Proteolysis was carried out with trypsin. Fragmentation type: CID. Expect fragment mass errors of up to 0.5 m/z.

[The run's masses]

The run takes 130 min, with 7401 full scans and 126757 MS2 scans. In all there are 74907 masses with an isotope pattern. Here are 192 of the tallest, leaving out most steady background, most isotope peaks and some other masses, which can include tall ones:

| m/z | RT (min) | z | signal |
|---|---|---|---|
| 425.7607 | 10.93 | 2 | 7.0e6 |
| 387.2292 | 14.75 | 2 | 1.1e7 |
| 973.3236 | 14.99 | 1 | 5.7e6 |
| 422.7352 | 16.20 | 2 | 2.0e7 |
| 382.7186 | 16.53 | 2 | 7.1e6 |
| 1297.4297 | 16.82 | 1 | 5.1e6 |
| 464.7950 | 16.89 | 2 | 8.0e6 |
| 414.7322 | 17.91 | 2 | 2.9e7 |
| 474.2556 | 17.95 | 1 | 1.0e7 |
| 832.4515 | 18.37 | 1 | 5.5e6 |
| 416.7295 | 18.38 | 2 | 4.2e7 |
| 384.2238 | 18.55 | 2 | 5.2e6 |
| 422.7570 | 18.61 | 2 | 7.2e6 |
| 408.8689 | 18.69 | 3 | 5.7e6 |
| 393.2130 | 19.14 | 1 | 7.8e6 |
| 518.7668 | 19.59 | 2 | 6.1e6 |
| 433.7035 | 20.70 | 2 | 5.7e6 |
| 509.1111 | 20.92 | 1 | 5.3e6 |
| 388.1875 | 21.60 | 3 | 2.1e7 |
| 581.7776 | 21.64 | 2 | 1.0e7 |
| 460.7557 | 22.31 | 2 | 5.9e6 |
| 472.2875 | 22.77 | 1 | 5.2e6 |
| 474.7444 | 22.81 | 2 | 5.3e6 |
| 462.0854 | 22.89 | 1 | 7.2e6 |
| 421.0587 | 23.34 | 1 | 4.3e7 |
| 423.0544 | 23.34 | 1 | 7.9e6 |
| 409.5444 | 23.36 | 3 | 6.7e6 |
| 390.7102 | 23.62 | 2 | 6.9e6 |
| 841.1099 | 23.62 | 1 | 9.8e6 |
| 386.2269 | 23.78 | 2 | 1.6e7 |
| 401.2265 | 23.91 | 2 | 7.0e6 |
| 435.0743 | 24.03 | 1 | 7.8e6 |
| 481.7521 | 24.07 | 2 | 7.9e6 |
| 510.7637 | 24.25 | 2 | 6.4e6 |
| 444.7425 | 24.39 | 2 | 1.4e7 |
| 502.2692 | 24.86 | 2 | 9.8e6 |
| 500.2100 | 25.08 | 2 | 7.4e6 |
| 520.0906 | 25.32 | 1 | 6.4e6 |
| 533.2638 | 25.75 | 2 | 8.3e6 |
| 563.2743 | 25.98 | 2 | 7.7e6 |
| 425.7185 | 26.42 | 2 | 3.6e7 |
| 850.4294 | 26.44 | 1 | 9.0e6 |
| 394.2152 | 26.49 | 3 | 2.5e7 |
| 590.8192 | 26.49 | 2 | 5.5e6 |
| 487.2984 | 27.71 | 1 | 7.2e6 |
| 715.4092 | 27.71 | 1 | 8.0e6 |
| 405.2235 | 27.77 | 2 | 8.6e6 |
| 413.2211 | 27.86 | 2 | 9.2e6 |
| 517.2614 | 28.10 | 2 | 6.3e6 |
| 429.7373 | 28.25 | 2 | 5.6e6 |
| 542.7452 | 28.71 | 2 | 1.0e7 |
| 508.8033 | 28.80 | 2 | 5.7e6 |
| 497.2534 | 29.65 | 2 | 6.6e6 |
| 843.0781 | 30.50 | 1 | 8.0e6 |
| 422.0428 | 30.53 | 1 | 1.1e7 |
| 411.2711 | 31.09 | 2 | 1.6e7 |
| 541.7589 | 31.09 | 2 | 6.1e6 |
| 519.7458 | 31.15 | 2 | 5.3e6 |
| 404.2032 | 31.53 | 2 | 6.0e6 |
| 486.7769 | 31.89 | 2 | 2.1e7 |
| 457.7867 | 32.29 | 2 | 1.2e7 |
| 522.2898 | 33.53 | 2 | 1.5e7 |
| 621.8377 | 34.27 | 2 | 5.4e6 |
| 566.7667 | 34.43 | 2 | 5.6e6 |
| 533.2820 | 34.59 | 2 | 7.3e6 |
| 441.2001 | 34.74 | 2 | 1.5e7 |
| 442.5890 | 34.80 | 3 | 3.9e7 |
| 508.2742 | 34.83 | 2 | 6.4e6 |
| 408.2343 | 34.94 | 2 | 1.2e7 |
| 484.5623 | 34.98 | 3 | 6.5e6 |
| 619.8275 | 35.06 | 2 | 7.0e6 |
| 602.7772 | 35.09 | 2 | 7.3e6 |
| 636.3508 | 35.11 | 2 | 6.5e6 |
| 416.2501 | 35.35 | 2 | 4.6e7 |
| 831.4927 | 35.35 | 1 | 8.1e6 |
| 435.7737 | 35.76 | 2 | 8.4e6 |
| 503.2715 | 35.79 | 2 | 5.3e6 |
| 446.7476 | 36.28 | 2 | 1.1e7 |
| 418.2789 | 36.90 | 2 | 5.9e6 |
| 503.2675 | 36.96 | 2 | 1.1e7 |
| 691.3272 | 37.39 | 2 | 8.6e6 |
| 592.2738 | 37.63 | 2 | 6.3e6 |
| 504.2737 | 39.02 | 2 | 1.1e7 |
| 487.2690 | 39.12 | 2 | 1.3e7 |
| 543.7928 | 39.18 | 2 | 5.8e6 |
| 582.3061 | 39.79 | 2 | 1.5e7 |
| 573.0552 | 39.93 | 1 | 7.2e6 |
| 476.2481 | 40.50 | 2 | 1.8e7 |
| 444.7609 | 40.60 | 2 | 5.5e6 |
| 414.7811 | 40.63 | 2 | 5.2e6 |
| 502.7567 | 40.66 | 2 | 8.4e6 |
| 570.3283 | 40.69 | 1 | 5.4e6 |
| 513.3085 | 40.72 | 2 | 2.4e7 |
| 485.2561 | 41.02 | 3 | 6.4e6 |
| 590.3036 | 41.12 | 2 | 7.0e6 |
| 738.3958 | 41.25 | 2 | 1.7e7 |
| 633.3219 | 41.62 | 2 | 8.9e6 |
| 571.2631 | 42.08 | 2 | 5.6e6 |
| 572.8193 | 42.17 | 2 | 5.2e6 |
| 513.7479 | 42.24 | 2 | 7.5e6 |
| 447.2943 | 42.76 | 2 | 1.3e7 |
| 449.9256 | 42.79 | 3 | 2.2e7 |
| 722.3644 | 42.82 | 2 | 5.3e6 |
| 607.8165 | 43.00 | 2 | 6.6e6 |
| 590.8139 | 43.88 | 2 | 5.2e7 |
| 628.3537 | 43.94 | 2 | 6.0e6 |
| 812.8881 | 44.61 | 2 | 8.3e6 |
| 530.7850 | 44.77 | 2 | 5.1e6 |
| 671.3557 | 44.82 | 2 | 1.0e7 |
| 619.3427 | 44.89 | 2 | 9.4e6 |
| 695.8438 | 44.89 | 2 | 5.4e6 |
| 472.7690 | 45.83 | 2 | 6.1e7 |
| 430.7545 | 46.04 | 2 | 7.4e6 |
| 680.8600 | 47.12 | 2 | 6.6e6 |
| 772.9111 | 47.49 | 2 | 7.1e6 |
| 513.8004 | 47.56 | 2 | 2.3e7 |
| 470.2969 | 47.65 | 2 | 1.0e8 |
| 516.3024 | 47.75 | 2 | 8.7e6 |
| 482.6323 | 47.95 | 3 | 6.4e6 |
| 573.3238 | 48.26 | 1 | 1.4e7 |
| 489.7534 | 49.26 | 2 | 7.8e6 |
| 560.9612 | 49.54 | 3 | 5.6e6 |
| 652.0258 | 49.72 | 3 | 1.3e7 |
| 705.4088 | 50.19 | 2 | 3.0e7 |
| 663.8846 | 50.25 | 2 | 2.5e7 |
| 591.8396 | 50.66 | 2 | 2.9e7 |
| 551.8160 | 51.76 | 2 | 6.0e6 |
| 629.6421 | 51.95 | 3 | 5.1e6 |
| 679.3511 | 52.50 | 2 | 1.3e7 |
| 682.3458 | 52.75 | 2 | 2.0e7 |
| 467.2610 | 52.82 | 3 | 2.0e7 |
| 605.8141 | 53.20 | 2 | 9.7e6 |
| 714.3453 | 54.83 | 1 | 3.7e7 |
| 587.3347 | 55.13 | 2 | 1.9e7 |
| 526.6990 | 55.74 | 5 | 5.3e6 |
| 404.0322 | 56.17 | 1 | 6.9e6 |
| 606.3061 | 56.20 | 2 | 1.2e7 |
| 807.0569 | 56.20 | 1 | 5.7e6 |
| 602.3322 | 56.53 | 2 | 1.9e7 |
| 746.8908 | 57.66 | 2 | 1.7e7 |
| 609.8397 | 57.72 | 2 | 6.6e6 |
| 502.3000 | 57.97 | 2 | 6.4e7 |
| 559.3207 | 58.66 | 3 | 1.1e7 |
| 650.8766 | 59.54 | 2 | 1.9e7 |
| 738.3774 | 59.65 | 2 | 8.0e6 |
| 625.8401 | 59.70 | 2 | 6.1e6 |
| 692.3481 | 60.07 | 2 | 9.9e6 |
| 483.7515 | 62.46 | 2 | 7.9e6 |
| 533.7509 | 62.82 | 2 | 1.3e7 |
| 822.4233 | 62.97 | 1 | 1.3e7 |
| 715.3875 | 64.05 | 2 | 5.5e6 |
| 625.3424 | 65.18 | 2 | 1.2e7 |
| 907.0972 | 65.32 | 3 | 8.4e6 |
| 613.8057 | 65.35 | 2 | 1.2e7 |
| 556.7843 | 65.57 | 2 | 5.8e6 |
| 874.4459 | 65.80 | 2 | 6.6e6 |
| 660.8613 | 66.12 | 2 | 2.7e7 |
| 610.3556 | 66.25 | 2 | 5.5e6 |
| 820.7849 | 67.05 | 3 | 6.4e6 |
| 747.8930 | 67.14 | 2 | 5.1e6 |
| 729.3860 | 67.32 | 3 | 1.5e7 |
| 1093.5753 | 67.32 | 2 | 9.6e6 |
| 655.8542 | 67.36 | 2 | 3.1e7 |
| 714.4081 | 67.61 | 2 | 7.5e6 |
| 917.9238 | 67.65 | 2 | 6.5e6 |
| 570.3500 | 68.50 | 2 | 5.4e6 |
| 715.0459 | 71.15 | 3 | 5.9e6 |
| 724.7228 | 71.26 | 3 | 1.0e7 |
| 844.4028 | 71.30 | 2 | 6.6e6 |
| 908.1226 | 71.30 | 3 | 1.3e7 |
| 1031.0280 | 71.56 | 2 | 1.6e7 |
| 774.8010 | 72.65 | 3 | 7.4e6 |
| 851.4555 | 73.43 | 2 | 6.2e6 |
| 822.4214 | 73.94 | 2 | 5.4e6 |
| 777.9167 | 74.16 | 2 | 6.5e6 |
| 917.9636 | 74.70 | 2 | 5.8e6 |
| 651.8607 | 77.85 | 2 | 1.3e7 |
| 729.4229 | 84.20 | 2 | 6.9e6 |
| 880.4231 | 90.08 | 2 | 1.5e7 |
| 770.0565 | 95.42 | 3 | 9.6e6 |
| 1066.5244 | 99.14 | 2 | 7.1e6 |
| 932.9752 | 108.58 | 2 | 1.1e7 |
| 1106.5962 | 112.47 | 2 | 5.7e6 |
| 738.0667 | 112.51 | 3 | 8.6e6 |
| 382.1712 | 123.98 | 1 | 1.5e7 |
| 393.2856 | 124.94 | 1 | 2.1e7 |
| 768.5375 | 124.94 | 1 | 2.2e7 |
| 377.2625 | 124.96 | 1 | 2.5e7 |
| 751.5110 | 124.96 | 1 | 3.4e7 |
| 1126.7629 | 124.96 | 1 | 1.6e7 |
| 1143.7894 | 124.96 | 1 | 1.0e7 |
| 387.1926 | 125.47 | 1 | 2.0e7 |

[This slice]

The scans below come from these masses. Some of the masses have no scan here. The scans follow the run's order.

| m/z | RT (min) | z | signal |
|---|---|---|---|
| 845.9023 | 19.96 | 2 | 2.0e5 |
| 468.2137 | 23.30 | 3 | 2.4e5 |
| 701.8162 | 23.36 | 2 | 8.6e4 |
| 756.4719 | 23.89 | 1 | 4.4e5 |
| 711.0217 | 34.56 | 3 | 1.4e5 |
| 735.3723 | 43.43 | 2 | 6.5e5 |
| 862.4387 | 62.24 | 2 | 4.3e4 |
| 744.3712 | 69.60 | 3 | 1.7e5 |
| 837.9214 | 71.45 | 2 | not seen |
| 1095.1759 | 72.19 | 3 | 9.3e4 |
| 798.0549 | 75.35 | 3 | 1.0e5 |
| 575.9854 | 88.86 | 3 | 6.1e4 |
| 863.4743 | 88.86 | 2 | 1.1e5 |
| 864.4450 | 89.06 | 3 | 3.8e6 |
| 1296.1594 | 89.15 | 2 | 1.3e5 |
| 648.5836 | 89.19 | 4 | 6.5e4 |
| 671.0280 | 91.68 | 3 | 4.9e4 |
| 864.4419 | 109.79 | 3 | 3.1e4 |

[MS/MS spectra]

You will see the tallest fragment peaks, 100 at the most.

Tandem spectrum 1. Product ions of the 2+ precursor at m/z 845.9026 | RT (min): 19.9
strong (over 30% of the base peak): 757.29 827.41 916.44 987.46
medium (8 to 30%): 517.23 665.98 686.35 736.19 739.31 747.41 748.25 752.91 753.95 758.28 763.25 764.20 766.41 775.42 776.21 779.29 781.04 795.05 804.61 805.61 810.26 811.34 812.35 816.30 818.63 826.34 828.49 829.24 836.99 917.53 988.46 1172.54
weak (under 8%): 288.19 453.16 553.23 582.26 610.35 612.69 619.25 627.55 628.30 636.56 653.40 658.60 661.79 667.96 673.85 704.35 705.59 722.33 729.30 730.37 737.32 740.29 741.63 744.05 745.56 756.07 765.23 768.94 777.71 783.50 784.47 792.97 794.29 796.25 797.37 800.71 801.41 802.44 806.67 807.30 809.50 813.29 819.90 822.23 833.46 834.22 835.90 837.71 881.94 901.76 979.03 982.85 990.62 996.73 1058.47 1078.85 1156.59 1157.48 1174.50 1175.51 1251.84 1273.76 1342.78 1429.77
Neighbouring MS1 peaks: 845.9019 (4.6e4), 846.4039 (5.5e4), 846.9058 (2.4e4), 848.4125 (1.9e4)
Leading candidate: SVSSGTGGAAPSSQPASSR
Confidence: confident
Ions assigned: y5 at 517.23, y15++ at 665.98, b9-H2O at 686.35, b9 at 704.35, y17++ at 752.91, b10-H2O at 757.29, b10-H2O isotope at 758.28, b10 at 775.42, y8-H2O at 801.41, p-H2O++ at 836.99, y9 at 916.44, y9 isotope at 917.53, y10 at 987.46, y10 isotope at 988.46, y11 at 1058.47, b14-H2O at 1156.59, y13 at 1172.54, b14 at 1174.50, b14 isotope at 1175.51, b16 at 1342.78, b17 at 1429.77

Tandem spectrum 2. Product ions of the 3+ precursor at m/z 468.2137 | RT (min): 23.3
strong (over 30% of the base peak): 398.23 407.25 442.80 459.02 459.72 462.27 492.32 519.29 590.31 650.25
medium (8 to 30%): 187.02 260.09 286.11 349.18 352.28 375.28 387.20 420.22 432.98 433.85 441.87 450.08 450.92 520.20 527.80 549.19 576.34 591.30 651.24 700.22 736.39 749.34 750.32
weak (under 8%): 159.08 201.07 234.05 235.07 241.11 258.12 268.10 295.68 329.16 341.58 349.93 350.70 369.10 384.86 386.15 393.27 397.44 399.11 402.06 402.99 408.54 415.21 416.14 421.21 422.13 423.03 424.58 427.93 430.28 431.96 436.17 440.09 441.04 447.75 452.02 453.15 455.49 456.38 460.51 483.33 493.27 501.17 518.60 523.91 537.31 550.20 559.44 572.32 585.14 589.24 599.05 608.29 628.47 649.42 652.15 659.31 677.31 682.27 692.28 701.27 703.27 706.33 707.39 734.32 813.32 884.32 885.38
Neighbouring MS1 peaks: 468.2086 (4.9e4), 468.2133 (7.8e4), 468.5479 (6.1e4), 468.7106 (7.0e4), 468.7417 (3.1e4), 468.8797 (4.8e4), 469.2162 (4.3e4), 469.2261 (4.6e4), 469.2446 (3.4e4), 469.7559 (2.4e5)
Leading candidate: HC(+57.02)DGETLAVADSK
Confidence: confident
Ions assigned: y2 at 234.05, y5++ at 260.09, y3 at 349.18, y7++ at 352.28, b7-H2O++ at 398.23, b7++ at 407.25, y4 at 420.22, y4 isotope at 421.21, b8++ at 442.80, p-H2O+++ at 462.27, b9++ at 492.32, y5 at 519.29, y5 isotope at 520.20, b10++ at 527.80, b11-H2O++ at 576.34, y6 at 590.31, y6 isotope at 591.30, b6 at 700.22, b6 isotope at 701.27, b7 at 813.32, b8 at 884.32, b8 isotope at 885.38

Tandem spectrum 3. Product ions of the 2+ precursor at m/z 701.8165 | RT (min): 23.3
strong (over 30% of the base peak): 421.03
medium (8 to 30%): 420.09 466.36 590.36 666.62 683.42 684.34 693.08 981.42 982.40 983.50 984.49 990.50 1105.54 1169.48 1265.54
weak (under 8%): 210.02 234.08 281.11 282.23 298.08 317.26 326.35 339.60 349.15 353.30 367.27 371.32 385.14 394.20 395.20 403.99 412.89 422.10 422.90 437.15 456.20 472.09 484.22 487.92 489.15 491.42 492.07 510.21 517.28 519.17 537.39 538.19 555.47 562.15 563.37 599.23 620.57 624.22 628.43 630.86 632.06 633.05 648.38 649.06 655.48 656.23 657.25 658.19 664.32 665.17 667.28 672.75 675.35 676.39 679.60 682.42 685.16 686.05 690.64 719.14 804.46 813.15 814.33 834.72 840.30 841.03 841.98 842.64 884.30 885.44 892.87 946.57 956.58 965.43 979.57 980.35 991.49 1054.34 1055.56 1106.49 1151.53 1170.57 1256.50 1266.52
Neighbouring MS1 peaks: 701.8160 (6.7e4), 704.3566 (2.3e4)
The same neutral mass as scan 2, at another charge and at about the same time. Shared peaks include scan 2's b8, y2, y3, y4, y5 and y6.
Leading candidate: HC(+57.02)DGETLAVADSK
Confidence: confident
Ions assigned: y2 at 234.08, b2 at 298.08, y3 at 349.15, a3 at 385.14, b3-H2O at 395.20, y4 at 420.09, y5 at 519.17, y6 at 590.36, b5 at 599.23, p-H2O++ at 693.08, y8 at 804.46, b8 at 884.30, b8 isotope at 885.44, b9-H2O at 965.43, b9 at 983.50, y10 at 990.50, y10 isotope at 991.49, y11 at 1105.54, y11 isotope at 1106.49, b11-H2O at 1151.53, b11 at 1169.48, b11 isotope at 1170.57, b12 at 1256.50, y12 at 1265.54, y12 isotope at 1266.52

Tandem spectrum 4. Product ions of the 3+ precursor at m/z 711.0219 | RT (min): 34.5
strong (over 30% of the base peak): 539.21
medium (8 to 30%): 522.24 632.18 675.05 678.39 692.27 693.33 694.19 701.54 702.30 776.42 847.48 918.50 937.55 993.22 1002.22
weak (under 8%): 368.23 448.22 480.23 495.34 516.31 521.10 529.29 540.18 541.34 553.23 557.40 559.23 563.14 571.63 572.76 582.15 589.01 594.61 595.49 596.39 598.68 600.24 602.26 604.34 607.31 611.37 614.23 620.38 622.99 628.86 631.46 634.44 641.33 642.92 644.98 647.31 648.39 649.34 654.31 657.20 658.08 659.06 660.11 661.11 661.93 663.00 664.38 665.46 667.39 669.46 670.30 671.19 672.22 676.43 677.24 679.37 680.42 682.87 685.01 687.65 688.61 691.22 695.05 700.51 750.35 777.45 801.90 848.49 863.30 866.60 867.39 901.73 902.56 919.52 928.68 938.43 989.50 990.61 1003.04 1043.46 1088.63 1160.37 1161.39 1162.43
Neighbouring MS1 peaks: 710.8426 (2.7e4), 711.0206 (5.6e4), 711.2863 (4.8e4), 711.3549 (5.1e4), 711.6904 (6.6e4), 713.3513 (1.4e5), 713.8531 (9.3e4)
Leading candidate: KEAAEGQEAEVAAAATEEAKK
Confidence: confident
Ions assigned: b10++ at 522.24, b5 at 529.29, y5 at 604.34, b14++ at 678.39, y7 at 776.42, y7 isotope at 777.45, y8 at 847.48, y8 isotope at 848.49, y9 at 918.50, y9 isotope at 919.52, y19++ at 937.55, y10 at 989.50, y10 isotope at 990.61, b20++ or y20-H2O++ at 993.22, y20++ at 1002.22, b10 at 1043.46, y11 at 1088.63

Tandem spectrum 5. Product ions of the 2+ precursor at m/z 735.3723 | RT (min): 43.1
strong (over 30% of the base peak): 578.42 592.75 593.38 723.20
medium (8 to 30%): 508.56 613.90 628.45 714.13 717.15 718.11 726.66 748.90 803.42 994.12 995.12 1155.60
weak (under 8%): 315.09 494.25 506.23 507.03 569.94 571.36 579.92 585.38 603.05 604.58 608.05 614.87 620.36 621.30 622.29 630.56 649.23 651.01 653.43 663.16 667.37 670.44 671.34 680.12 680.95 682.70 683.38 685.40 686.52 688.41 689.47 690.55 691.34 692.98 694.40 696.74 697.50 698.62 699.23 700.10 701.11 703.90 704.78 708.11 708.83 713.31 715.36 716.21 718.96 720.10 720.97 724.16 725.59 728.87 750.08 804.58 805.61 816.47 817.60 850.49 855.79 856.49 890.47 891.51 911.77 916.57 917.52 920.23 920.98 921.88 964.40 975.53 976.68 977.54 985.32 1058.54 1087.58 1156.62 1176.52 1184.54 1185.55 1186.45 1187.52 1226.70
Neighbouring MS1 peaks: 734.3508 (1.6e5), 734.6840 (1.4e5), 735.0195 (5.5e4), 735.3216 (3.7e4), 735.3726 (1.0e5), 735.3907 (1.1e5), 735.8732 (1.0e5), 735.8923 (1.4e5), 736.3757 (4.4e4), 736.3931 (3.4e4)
Leading candidate: DQAPPASGPNQIFK
Confidence: confident
Ions assigned: b3 at 315.09, y11++ at 578.42, y12++ at 613.90, b7 at 667.37, p-H2O++ at 726.66, y7 at 803.42, y7 isotope at 804.58, y8 at 890.47, y8 isotope at 891.51, y10 at 1058.54, y11 at 1155.60, y11 isotope at 1156.62, b12 at 1176.52

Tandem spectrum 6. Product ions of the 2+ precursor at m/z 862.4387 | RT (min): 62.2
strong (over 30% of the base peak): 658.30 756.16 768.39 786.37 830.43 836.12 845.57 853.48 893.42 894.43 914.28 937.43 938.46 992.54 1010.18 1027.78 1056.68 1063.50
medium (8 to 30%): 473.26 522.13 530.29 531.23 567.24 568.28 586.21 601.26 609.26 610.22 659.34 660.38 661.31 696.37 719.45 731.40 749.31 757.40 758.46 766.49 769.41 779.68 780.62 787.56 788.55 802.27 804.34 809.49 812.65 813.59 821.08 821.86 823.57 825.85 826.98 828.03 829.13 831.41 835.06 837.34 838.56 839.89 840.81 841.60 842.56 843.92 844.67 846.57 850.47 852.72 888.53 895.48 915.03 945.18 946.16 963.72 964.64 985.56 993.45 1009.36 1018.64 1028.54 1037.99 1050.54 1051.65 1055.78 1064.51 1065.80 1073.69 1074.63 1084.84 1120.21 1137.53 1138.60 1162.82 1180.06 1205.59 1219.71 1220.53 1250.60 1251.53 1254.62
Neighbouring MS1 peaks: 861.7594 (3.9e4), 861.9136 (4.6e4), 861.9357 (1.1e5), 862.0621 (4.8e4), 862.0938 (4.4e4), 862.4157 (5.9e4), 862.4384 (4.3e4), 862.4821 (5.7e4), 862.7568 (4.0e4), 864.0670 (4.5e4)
Leading candidate: DSAAQLSLPSTFATASR as its M+1 isotope
Confidence: leaning
Ions assigned: b5 at 473.26, b6 at 586.21, b8-H2O at 768.39, b8 at 786.37, b8 isotope at 787.56, y9 at 937.43, y9 isotope at 938.46, y10 at 1050.54, y10 isotope at 1051.65, y11 at 1137.53, y11 isotope at 1138.60, y12 at 1250.60, y12 isotope at 1251.53

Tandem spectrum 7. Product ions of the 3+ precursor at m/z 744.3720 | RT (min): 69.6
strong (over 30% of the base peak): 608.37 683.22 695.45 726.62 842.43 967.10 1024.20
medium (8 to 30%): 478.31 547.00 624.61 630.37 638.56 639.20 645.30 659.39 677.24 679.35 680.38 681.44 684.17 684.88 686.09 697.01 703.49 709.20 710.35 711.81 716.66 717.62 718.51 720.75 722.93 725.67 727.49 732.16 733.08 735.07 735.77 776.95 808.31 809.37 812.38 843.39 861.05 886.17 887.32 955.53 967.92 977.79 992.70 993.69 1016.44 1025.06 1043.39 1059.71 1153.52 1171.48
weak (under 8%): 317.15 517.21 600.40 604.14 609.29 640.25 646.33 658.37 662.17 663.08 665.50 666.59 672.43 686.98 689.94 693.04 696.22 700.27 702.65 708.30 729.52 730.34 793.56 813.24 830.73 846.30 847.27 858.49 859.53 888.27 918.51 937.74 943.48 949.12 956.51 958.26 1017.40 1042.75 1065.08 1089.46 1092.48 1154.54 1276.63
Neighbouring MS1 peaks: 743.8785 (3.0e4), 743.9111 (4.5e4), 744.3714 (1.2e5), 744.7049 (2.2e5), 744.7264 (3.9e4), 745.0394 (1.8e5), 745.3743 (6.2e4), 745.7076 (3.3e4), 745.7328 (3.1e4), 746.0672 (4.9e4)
Leading candidate: IANPDFKDDPYIYAFNSLK
Confidence: confident
Ions assigned: y8++ at 478.31, y5 at 608.37, y5 isotope at 609.29, b11++ or y16-H2O+++ at 639.20, y16+++ at 645.30, b6 at 658.37, y6 at 679.35, y17+++ at 683.22, b12++ at 695.45, b13++ at 776.95, b14++ at 812.38, y7 at 842.43, y7 isotope at 843.39, y14++ at 861.05, b15++ at 886.17, y15++ at 918.51, y8 at 955.53, y8 isotope at 956.51, y16++ at 967.10, b9 at 1016.44, b9 isotope at 1017.40, y17++ at 1024.20, b18++ at 1043.39, y18++ at 1059.71, b11 at 1276.63

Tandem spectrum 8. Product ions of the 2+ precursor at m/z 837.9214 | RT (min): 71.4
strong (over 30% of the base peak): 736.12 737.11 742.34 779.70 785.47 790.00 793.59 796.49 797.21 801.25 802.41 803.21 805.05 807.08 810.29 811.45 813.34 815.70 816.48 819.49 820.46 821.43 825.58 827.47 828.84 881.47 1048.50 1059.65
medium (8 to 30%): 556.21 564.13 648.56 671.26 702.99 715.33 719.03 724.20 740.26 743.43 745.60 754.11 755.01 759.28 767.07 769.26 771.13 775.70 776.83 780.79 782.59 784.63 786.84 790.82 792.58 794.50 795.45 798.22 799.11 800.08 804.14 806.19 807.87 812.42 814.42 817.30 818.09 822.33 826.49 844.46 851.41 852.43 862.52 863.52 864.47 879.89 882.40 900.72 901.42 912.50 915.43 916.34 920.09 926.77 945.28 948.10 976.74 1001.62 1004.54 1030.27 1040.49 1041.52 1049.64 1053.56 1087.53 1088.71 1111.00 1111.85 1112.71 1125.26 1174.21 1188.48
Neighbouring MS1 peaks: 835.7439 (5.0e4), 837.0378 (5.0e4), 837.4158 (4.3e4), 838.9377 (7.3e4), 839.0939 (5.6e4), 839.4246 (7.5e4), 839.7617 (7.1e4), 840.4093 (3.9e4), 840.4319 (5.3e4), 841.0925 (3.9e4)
Leading candidate: TSVAQEFVAADYVFK
Confidence: fairly confident
Ions assigned: y4 at 556.21, y5 at 671.26, y6 at 742.34, y6 isotope at 743.43, y7 at 813.34, y7 isotope at 814.42, p-H2O++ at 828.84, b8 at 862.52, y8 at 912.50, b9-H2O at 915.43, b9-H2O isotope at 916.34, b10 at 1004.54, y9 at 1059.65, y10 at 1188.48

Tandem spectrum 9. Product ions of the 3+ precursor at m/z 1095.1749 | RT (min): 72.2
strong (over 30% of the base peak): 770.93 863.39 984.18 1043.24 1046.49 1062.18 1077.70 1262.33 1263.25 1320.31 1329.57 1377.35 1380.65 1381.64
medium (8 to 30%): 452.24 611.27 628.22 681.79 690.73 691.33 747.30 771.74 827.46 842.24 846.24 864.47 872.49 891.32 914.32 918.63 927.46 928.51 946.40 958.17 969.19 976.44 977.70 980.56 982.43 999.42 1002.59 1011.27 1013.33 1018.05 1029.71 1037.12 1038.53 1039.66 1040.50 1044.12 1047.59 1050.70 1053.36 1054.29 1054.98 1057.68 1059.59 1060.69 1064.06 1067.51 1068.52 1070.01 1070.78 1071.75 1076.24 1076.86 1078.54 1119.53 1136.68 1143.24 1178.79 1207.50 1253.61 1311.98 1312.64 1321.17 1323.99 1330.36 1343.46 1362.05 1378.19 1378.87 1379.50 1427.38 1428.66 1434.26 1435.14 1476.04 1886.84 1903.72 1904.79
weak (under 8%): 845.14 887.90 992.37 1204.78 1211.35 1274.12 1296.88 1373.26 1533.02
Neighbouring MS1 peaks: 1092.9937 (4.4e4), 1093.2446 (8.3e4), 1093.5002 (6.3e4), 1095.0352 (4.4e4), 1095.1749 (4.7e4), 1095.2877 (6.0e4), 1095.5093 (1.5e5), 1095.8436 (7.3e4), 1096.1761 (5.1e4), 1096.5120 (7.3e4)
Leading candidate: VGPYNNPQETYNYYSLPFC(+57.02)LPAENPAHK
Confidence: fairly confident
Ions assigned: y4 at 452.24, b6-NH3 at 628.22, y12++ at 690.73, y13++ at 747.30, b13++ at 770.93, y8-H2O at 845.14, y8-NH3 at 846.24, y8 at 863.39, y8 isotope at 864.47, y15++ at 872.49, y23+++ at 918.63, y9 at 976.44, b9 at 999.42, y26+++ at 1043.24, y27+++ at 1062.18, y19++ at 1143.24, y20++ at 1207.50, b20++ at 1211.35, y22++ at 1320.31, y23++ or b12 at 1377.35, y12 at 1380.65, y12 isotope at 1381.64, y24++ at 1434.26, b16 at 1903.72, b16 isotope at 1904.79

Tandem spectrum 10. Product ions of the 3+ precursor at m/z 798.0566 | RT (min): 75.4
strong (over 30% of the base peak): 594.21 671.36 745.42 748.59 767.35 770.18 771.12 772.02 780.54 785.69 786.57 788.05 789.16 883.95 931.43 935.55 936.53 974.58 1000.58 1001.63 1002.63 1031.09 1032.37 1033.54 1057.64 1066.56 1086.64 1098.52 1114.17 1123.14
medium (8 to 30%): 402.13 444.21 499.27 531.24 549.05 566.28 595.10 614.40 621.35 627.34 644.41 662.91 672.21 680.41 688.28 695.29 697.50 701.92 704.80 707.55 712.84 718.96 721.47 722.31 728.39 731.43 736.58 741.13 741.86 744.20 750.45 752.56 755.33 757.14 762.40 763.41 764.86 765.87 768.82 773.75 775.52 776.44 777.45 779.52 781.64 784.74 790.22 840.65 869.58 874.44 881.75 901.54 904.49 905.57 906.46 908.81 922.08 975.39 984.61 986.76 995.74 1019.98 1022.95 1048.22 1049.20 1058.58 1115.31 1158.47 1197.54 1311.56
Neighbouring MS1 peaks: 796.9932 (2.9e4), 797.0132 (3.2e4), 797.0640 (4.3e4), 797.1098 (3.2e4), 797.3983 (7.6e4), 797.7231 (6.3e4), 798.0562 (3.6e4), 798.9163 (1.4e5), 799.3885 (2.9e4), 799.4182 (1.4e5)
Leading candidate: FDAHSETNEQTVQEMLSLAIK as its M+1 isotope
Confidence: fairly confident
Ions assigned: y4 at 444.21, y5 at 531.24, y10++ at 566.28, y6 at 644.41, b13++ at 744.20, y13++ at 745.42, y20+++ at 748.59, b7 at 788.05, b15++ at 874.44, y8 at 904.49, b17++ at 974.58, b18++ or b9 at 1031.09, y9 at 1032.37, y9 isotope at 1033.54, b19++ at 1066.56, b20++ at 1123.14

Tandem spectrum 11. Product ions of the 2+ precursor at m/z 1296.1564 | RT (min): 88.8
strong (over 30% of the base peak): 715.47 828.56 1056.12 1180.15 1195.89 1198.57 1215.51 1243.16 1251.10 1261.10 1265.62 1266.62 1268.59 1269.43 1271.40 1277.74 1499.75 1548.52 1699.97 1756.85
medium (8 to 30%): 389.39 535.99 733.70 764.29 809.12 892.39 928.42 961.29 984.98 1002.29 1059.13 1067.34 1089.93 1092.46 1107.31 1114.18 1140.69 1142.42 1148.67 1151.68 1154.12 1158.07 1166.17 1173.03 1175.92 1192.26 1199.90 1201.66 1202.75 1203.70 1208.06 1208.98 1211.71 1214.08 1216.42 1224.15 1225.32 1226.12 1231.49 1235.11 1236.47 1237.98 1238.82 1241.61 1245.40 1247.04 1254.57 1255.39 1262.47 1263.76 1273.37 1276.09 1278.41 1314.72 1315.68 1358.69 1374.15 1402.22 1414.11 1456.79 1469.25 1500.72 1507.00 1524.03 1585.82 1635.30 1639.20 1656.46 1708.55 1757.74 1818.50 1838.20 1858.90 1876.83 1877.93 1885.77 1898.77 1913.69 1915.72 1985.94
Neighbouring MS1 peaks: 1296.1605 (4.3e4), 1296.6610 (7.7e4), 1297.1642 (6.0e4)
Leading candidate: ITDEFTGAGSIGQVC(+57.02)QVIGAVVDVR
Confidence: fairly confident
Ions assigned: y3 at 389.39, y7 at 715.47, b7 at 764.29, y8 at 828.56, b9 at 892.39, y21++ at 1067.34, b11 at 1092.46, y11 at 1215.51, y11 isotope at 1216.42, b13 at 1277.74, y12 at 1314.72, y12 isotope at 1315.68, b14-H2O at 1358.69, y14 at 1499.75, y14 isotope at 1500.72, y16 at 1699.97, y17 at 1756.85, y17 isotope at 1757.74, b18-H2O at 1858.90, b18 at 1876.83, b18 isotope at 1877.93, y20 at 1985.94

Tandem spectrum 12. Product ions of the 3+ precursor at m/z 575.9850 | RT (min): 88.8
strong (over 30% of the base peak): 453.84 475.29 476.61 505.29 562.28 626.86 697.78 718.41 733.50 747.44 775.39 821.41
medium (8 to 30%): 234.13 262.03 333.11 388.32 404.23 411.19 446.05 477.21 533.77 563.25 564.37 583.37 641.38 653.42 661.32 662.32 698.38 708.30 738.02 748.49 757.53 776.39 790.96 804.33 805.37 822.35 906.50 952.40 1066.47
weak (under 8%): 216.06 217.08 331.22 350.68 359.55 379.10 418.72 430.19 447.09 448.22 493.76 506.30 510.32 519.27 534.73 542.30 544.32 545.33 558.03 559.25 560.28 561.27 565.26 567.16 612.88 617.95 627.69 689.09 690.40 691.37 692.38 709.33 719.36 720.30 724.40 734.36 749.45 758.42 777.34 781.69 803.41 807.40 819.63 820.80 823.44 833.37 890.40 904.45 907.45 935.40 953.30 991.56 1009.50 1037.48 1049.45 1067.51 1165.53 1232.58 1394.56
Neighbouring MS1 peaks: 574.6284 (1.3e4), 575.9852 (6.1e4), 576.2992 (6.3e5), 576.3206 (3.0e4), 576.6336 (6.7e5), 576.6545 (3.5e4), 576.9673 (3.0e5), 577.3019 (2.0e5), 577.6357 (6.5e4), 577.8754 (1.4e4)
Leading candidate: SYASLSVKDLTSLVSR
Confidence: confident
Ions assigned: y2 at 262.03, y7++ at 388.32, b8++ at 418.72, y8++ at 446.05, b9++ at 476.61, y10++ at 559.25, y5 at 561.27, b11++ at 583.37, b12++ at 626.86, b7 at 708.30, b7 isotope at 709.33, y7-H2O at 757.53, y7 at 775.39, y8 at 890.40, b11 at 1165.53

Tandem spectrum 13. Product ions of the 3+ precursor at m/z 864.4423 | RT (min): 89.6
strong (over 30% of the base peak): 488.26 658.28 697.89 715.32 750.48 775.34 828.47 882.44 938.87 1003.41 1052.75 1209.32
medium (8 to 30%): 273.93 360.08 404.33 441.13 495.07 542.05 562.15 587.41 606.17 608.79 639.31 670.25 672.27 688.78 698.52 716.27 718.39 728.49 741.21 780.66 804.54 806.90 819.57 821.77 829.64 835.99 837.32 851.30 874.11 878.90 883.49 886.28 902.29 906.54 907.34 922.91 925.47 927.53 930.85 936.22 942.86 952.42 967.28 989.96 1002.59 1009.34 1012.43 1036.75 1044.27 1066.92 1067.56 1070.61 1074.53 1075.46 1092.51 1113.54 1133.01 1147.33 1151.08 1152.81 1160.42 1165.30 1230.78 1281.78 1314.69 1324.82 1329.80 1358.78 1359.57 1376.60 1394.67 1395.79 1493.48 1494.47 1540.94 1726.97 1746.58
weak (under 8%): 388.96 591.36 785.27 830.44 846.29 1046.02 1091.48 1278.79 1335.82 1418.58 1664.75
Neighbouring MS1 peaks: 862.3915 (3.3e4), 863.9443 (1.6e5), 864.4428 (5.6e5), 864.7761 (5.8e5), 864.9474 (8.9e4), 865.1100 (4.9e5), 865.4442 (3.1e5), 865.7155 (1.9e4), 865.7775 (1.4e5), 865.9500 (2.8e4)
The same neutral mass as scan 11, in a different charge state. The peaks in common include that scan's b11, y7, y8, y12 and y21++.
Leading candidate: ITDEFTGAGSIGQVC(+57.02)QVIGAVVDVR
Confidence: confident
Ions assigned: b4-H2O at 441.13, y4 at 488.26, y5 at 587.41, b5 at 606.17, b13++ at 639.31, y6 at 658.28, b14++ at 688.78, y7 at 715.32, y7 isotope at 716.27, y14++ at 750.48, y15++ at 806.90, y8 at 828.47, y8 isotope at 829.64, y17++ at 878.90, b17++ at 882.44, y9 at 927.53, b18++ at 938.87, y19++ at 942.86, b20++ at 1003.41, b21++ at 1052.75, y21++ at 1066.92, b11-H2O at 1074.53, b11 at 1092.51, b24++ at 1209.32, y12 at 1314.69, b14 at 1376.60, b16 at 1664.75

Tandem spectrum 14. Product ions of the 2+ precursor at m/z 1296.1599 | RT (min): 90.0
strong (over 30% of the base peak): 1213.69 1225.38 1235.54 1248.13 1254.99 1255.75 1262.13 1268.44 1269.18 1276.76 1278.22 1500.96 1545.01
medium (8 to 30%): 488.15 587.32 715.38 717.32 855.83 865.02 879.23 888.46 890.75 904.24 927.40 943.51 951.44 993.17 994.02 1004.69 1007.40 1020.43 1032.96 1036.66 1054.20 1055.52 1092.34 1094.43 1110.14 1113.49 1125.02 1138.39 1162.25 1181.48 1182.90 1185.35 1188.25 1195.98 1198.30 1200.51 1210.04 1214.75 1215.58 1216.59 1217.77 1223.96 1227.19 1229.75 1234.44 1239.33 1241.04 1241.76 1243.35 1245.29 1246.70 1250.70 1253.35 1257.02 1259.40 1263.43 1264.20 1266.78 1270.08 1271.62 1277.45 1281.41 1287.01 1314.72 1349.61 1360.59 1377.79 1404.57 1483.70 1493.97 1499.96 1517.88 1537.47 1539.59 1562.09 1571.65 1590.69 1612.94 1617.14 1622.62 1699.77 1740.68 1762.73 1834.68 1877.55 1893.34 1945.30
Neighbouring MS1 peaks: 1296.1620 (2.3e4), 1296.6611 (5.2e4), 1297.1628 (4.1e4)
The same neutral mass as scan 13, in a different charge state and at about the same time. Recurring here: scan 13's b11, y4, y5, y7, y9, y12 and y17++.
Leading candidate: ITDEFTGAGSIGQVC(+57.02)QVIGAVVDVR
Confidence: fairly confident
Ions assigned: y4 at 488.15, y5 at 587.32, y7 at 715.38, y17++ at 879.23, y9 at 927.40, a10 at 951.44, y10 at 1055.52, b11 at 1092.34, y11 at 1215.58, y11 isotope at 1216.59, b13 at 1277.45, p-H2O++ at 1287.01, y12 at 1314.72, y14 at 1499.96, y15 at 1612.94, y16 at 1699.77

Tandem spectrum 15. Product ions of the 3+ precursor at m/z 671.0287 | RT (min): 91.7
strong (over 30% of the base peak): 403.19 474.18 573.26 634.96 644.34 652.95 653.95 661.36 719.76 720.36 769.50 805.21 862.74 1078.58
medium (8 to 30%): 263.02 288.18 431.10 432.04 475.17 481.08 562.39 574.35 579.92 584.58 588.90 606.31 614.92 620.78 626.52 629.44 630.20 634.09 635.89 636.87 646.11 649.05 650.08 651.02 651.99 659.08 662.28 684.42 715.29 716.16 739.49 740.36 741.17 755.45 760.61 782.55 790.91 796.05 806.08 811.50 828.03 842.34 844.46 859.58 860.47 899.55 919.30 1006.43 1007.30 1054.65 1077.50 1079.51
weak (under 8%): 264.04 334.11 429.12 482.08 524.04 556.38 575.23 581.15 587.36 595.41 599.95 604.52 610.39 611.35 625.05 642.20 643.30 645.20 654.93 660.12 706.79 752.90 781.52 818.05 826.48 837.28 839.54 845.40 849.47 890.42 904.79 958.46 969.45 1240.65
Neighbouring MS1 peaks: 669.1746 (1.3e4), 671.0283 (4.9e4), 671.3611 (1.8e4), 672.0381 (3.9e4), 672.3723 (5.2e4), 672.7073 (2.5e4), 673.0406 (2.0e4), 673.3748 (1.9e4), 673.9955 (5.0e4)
Leading candidate: DKVPAEVVSEIEAAVADLR
Confidence: confident
Ions assigned: y2 at 288.18, y3 at 403.19, y4 at 474.18, y4 isotope at 475.17, y5 at 573.26, y5 isotope at 574.35, b11++ at 584.58, y11++ at 587.36, y12++ at 636.87, y6 at 644.34, y6 isotope at 645.20, b12++ at 649.05, b13++ at 684.42, y7 at 715.29, b14++ at 719.76, b7 at 739.49, b7 isotope at 740.36, b15++ at 769.50, b16-H2O++ at 796.05, b16++ at 805.21, y8 at 844.46, y8 isotope at 845.40, b17++ at 862.74, b18++ at 919.30, b10 at 1054.65

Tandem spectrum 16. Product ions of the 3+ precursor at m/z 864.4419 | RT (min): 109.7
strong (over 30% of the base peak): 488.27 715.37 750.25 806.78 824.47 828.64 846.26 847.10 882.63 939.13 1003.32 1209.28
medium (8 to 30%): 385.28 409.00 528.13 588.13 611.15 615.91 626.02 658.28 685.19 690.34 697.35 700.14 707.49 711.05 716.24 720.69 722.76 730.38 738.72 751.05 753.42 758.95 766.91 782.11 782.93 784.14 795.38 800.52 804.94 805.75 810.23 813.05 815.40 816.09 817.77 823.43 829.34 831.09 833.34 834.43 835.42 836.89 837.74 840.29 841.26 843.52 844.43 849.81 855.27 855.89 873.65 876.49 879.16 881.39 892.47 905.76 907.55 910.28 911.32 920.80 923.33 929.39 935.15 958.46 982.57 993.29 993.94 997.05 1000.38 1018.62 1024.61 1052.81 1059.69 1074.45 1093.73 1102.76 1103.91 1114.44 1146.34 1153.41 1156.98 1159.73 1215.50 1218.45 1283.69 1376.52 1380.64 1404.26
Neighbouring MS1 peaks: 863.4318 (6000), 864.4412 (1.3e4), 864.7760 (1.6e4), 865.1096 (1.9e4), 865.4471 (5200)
Same precursor as scan 13, but 20 min later. Shared peaks include that scan's b21++, b24++, y4, y7, y8, y14++, y15++ and y17++.
Leading candidate: ITDEFTGAGSIGQVC(+57.02)QVIGAVVDVR
Confidence: confident
Ions assigned: y4 at 488.27, y6 or y12++ at 658.28, y7 at 715.37, y7 isotope at 716.24, y14++ at 750.25, y15++ at 806.78, y8 at 828.64, y17++ at 879.16, b17++ at 882.63, b9 at 892.47, b18++ at 939.13, b20++ at 1003.32, b21++ at 1052.81, b11-H2O at 1074.45, b23++ at 1159.73, b24++ at 1209.28, y11 at 1215.50, b14 at 1376.52

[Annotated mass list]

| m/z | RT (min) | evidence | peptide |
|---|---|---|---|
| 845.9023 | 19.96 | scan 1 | SVSSGTGGAAPSSQPASSR |
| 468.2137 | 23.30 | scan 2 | HC(+57.02)DGETLAVADSK |
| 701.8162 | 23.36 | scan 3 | HC(+57.02)DGETLAVADSK |
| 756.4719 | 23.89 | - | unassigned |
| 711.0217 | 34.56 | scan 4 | KEAAEGQEAEVAAAATEEAKK |
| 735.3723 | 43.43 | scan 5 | DQAPPASGPNQIFK |
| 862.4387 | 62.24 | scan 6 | DSAAQLSLPSTFATASR as its M+1 isotope (uncertain) |
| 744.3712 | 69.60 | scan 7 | IANPDFKDDPYIYAFNSLK |
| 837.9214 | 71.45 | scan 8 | TSVAQEFVAADYVFK |
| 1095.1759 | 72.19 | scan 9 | VGPYNNPQETYNYYSLPFC(+57.02)LPAENPAHK |
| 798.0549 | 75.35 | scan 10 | FDAHSETNEQTVQEMLSLAIK as its M+1 isotope |
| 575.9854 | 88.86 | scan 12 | SYASLSVKDLTSLVSR |
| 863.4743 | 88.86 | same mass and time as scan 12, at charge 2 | SYASLSVKDLTSLVSR |
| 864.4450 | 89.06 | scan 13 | ITDEFTGAGSIGQVC(+57.02)QVIGAVVDVR |
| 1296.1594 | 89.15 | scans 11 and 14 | ITDEFTGAGSIGQVC(+57.02)QVIGAVVDVR |
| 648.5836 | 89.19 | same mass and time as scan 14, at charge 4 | ITDEFTGAGSIGQVC(+57.02)QVIGAVVDVR |
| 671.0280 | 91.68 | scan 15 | DKVPAEVVSEIEAAVADLR |
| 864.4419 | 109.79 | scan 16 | ITDEFTGAGSIGQVC(+57.02)QVIGAVVDVR |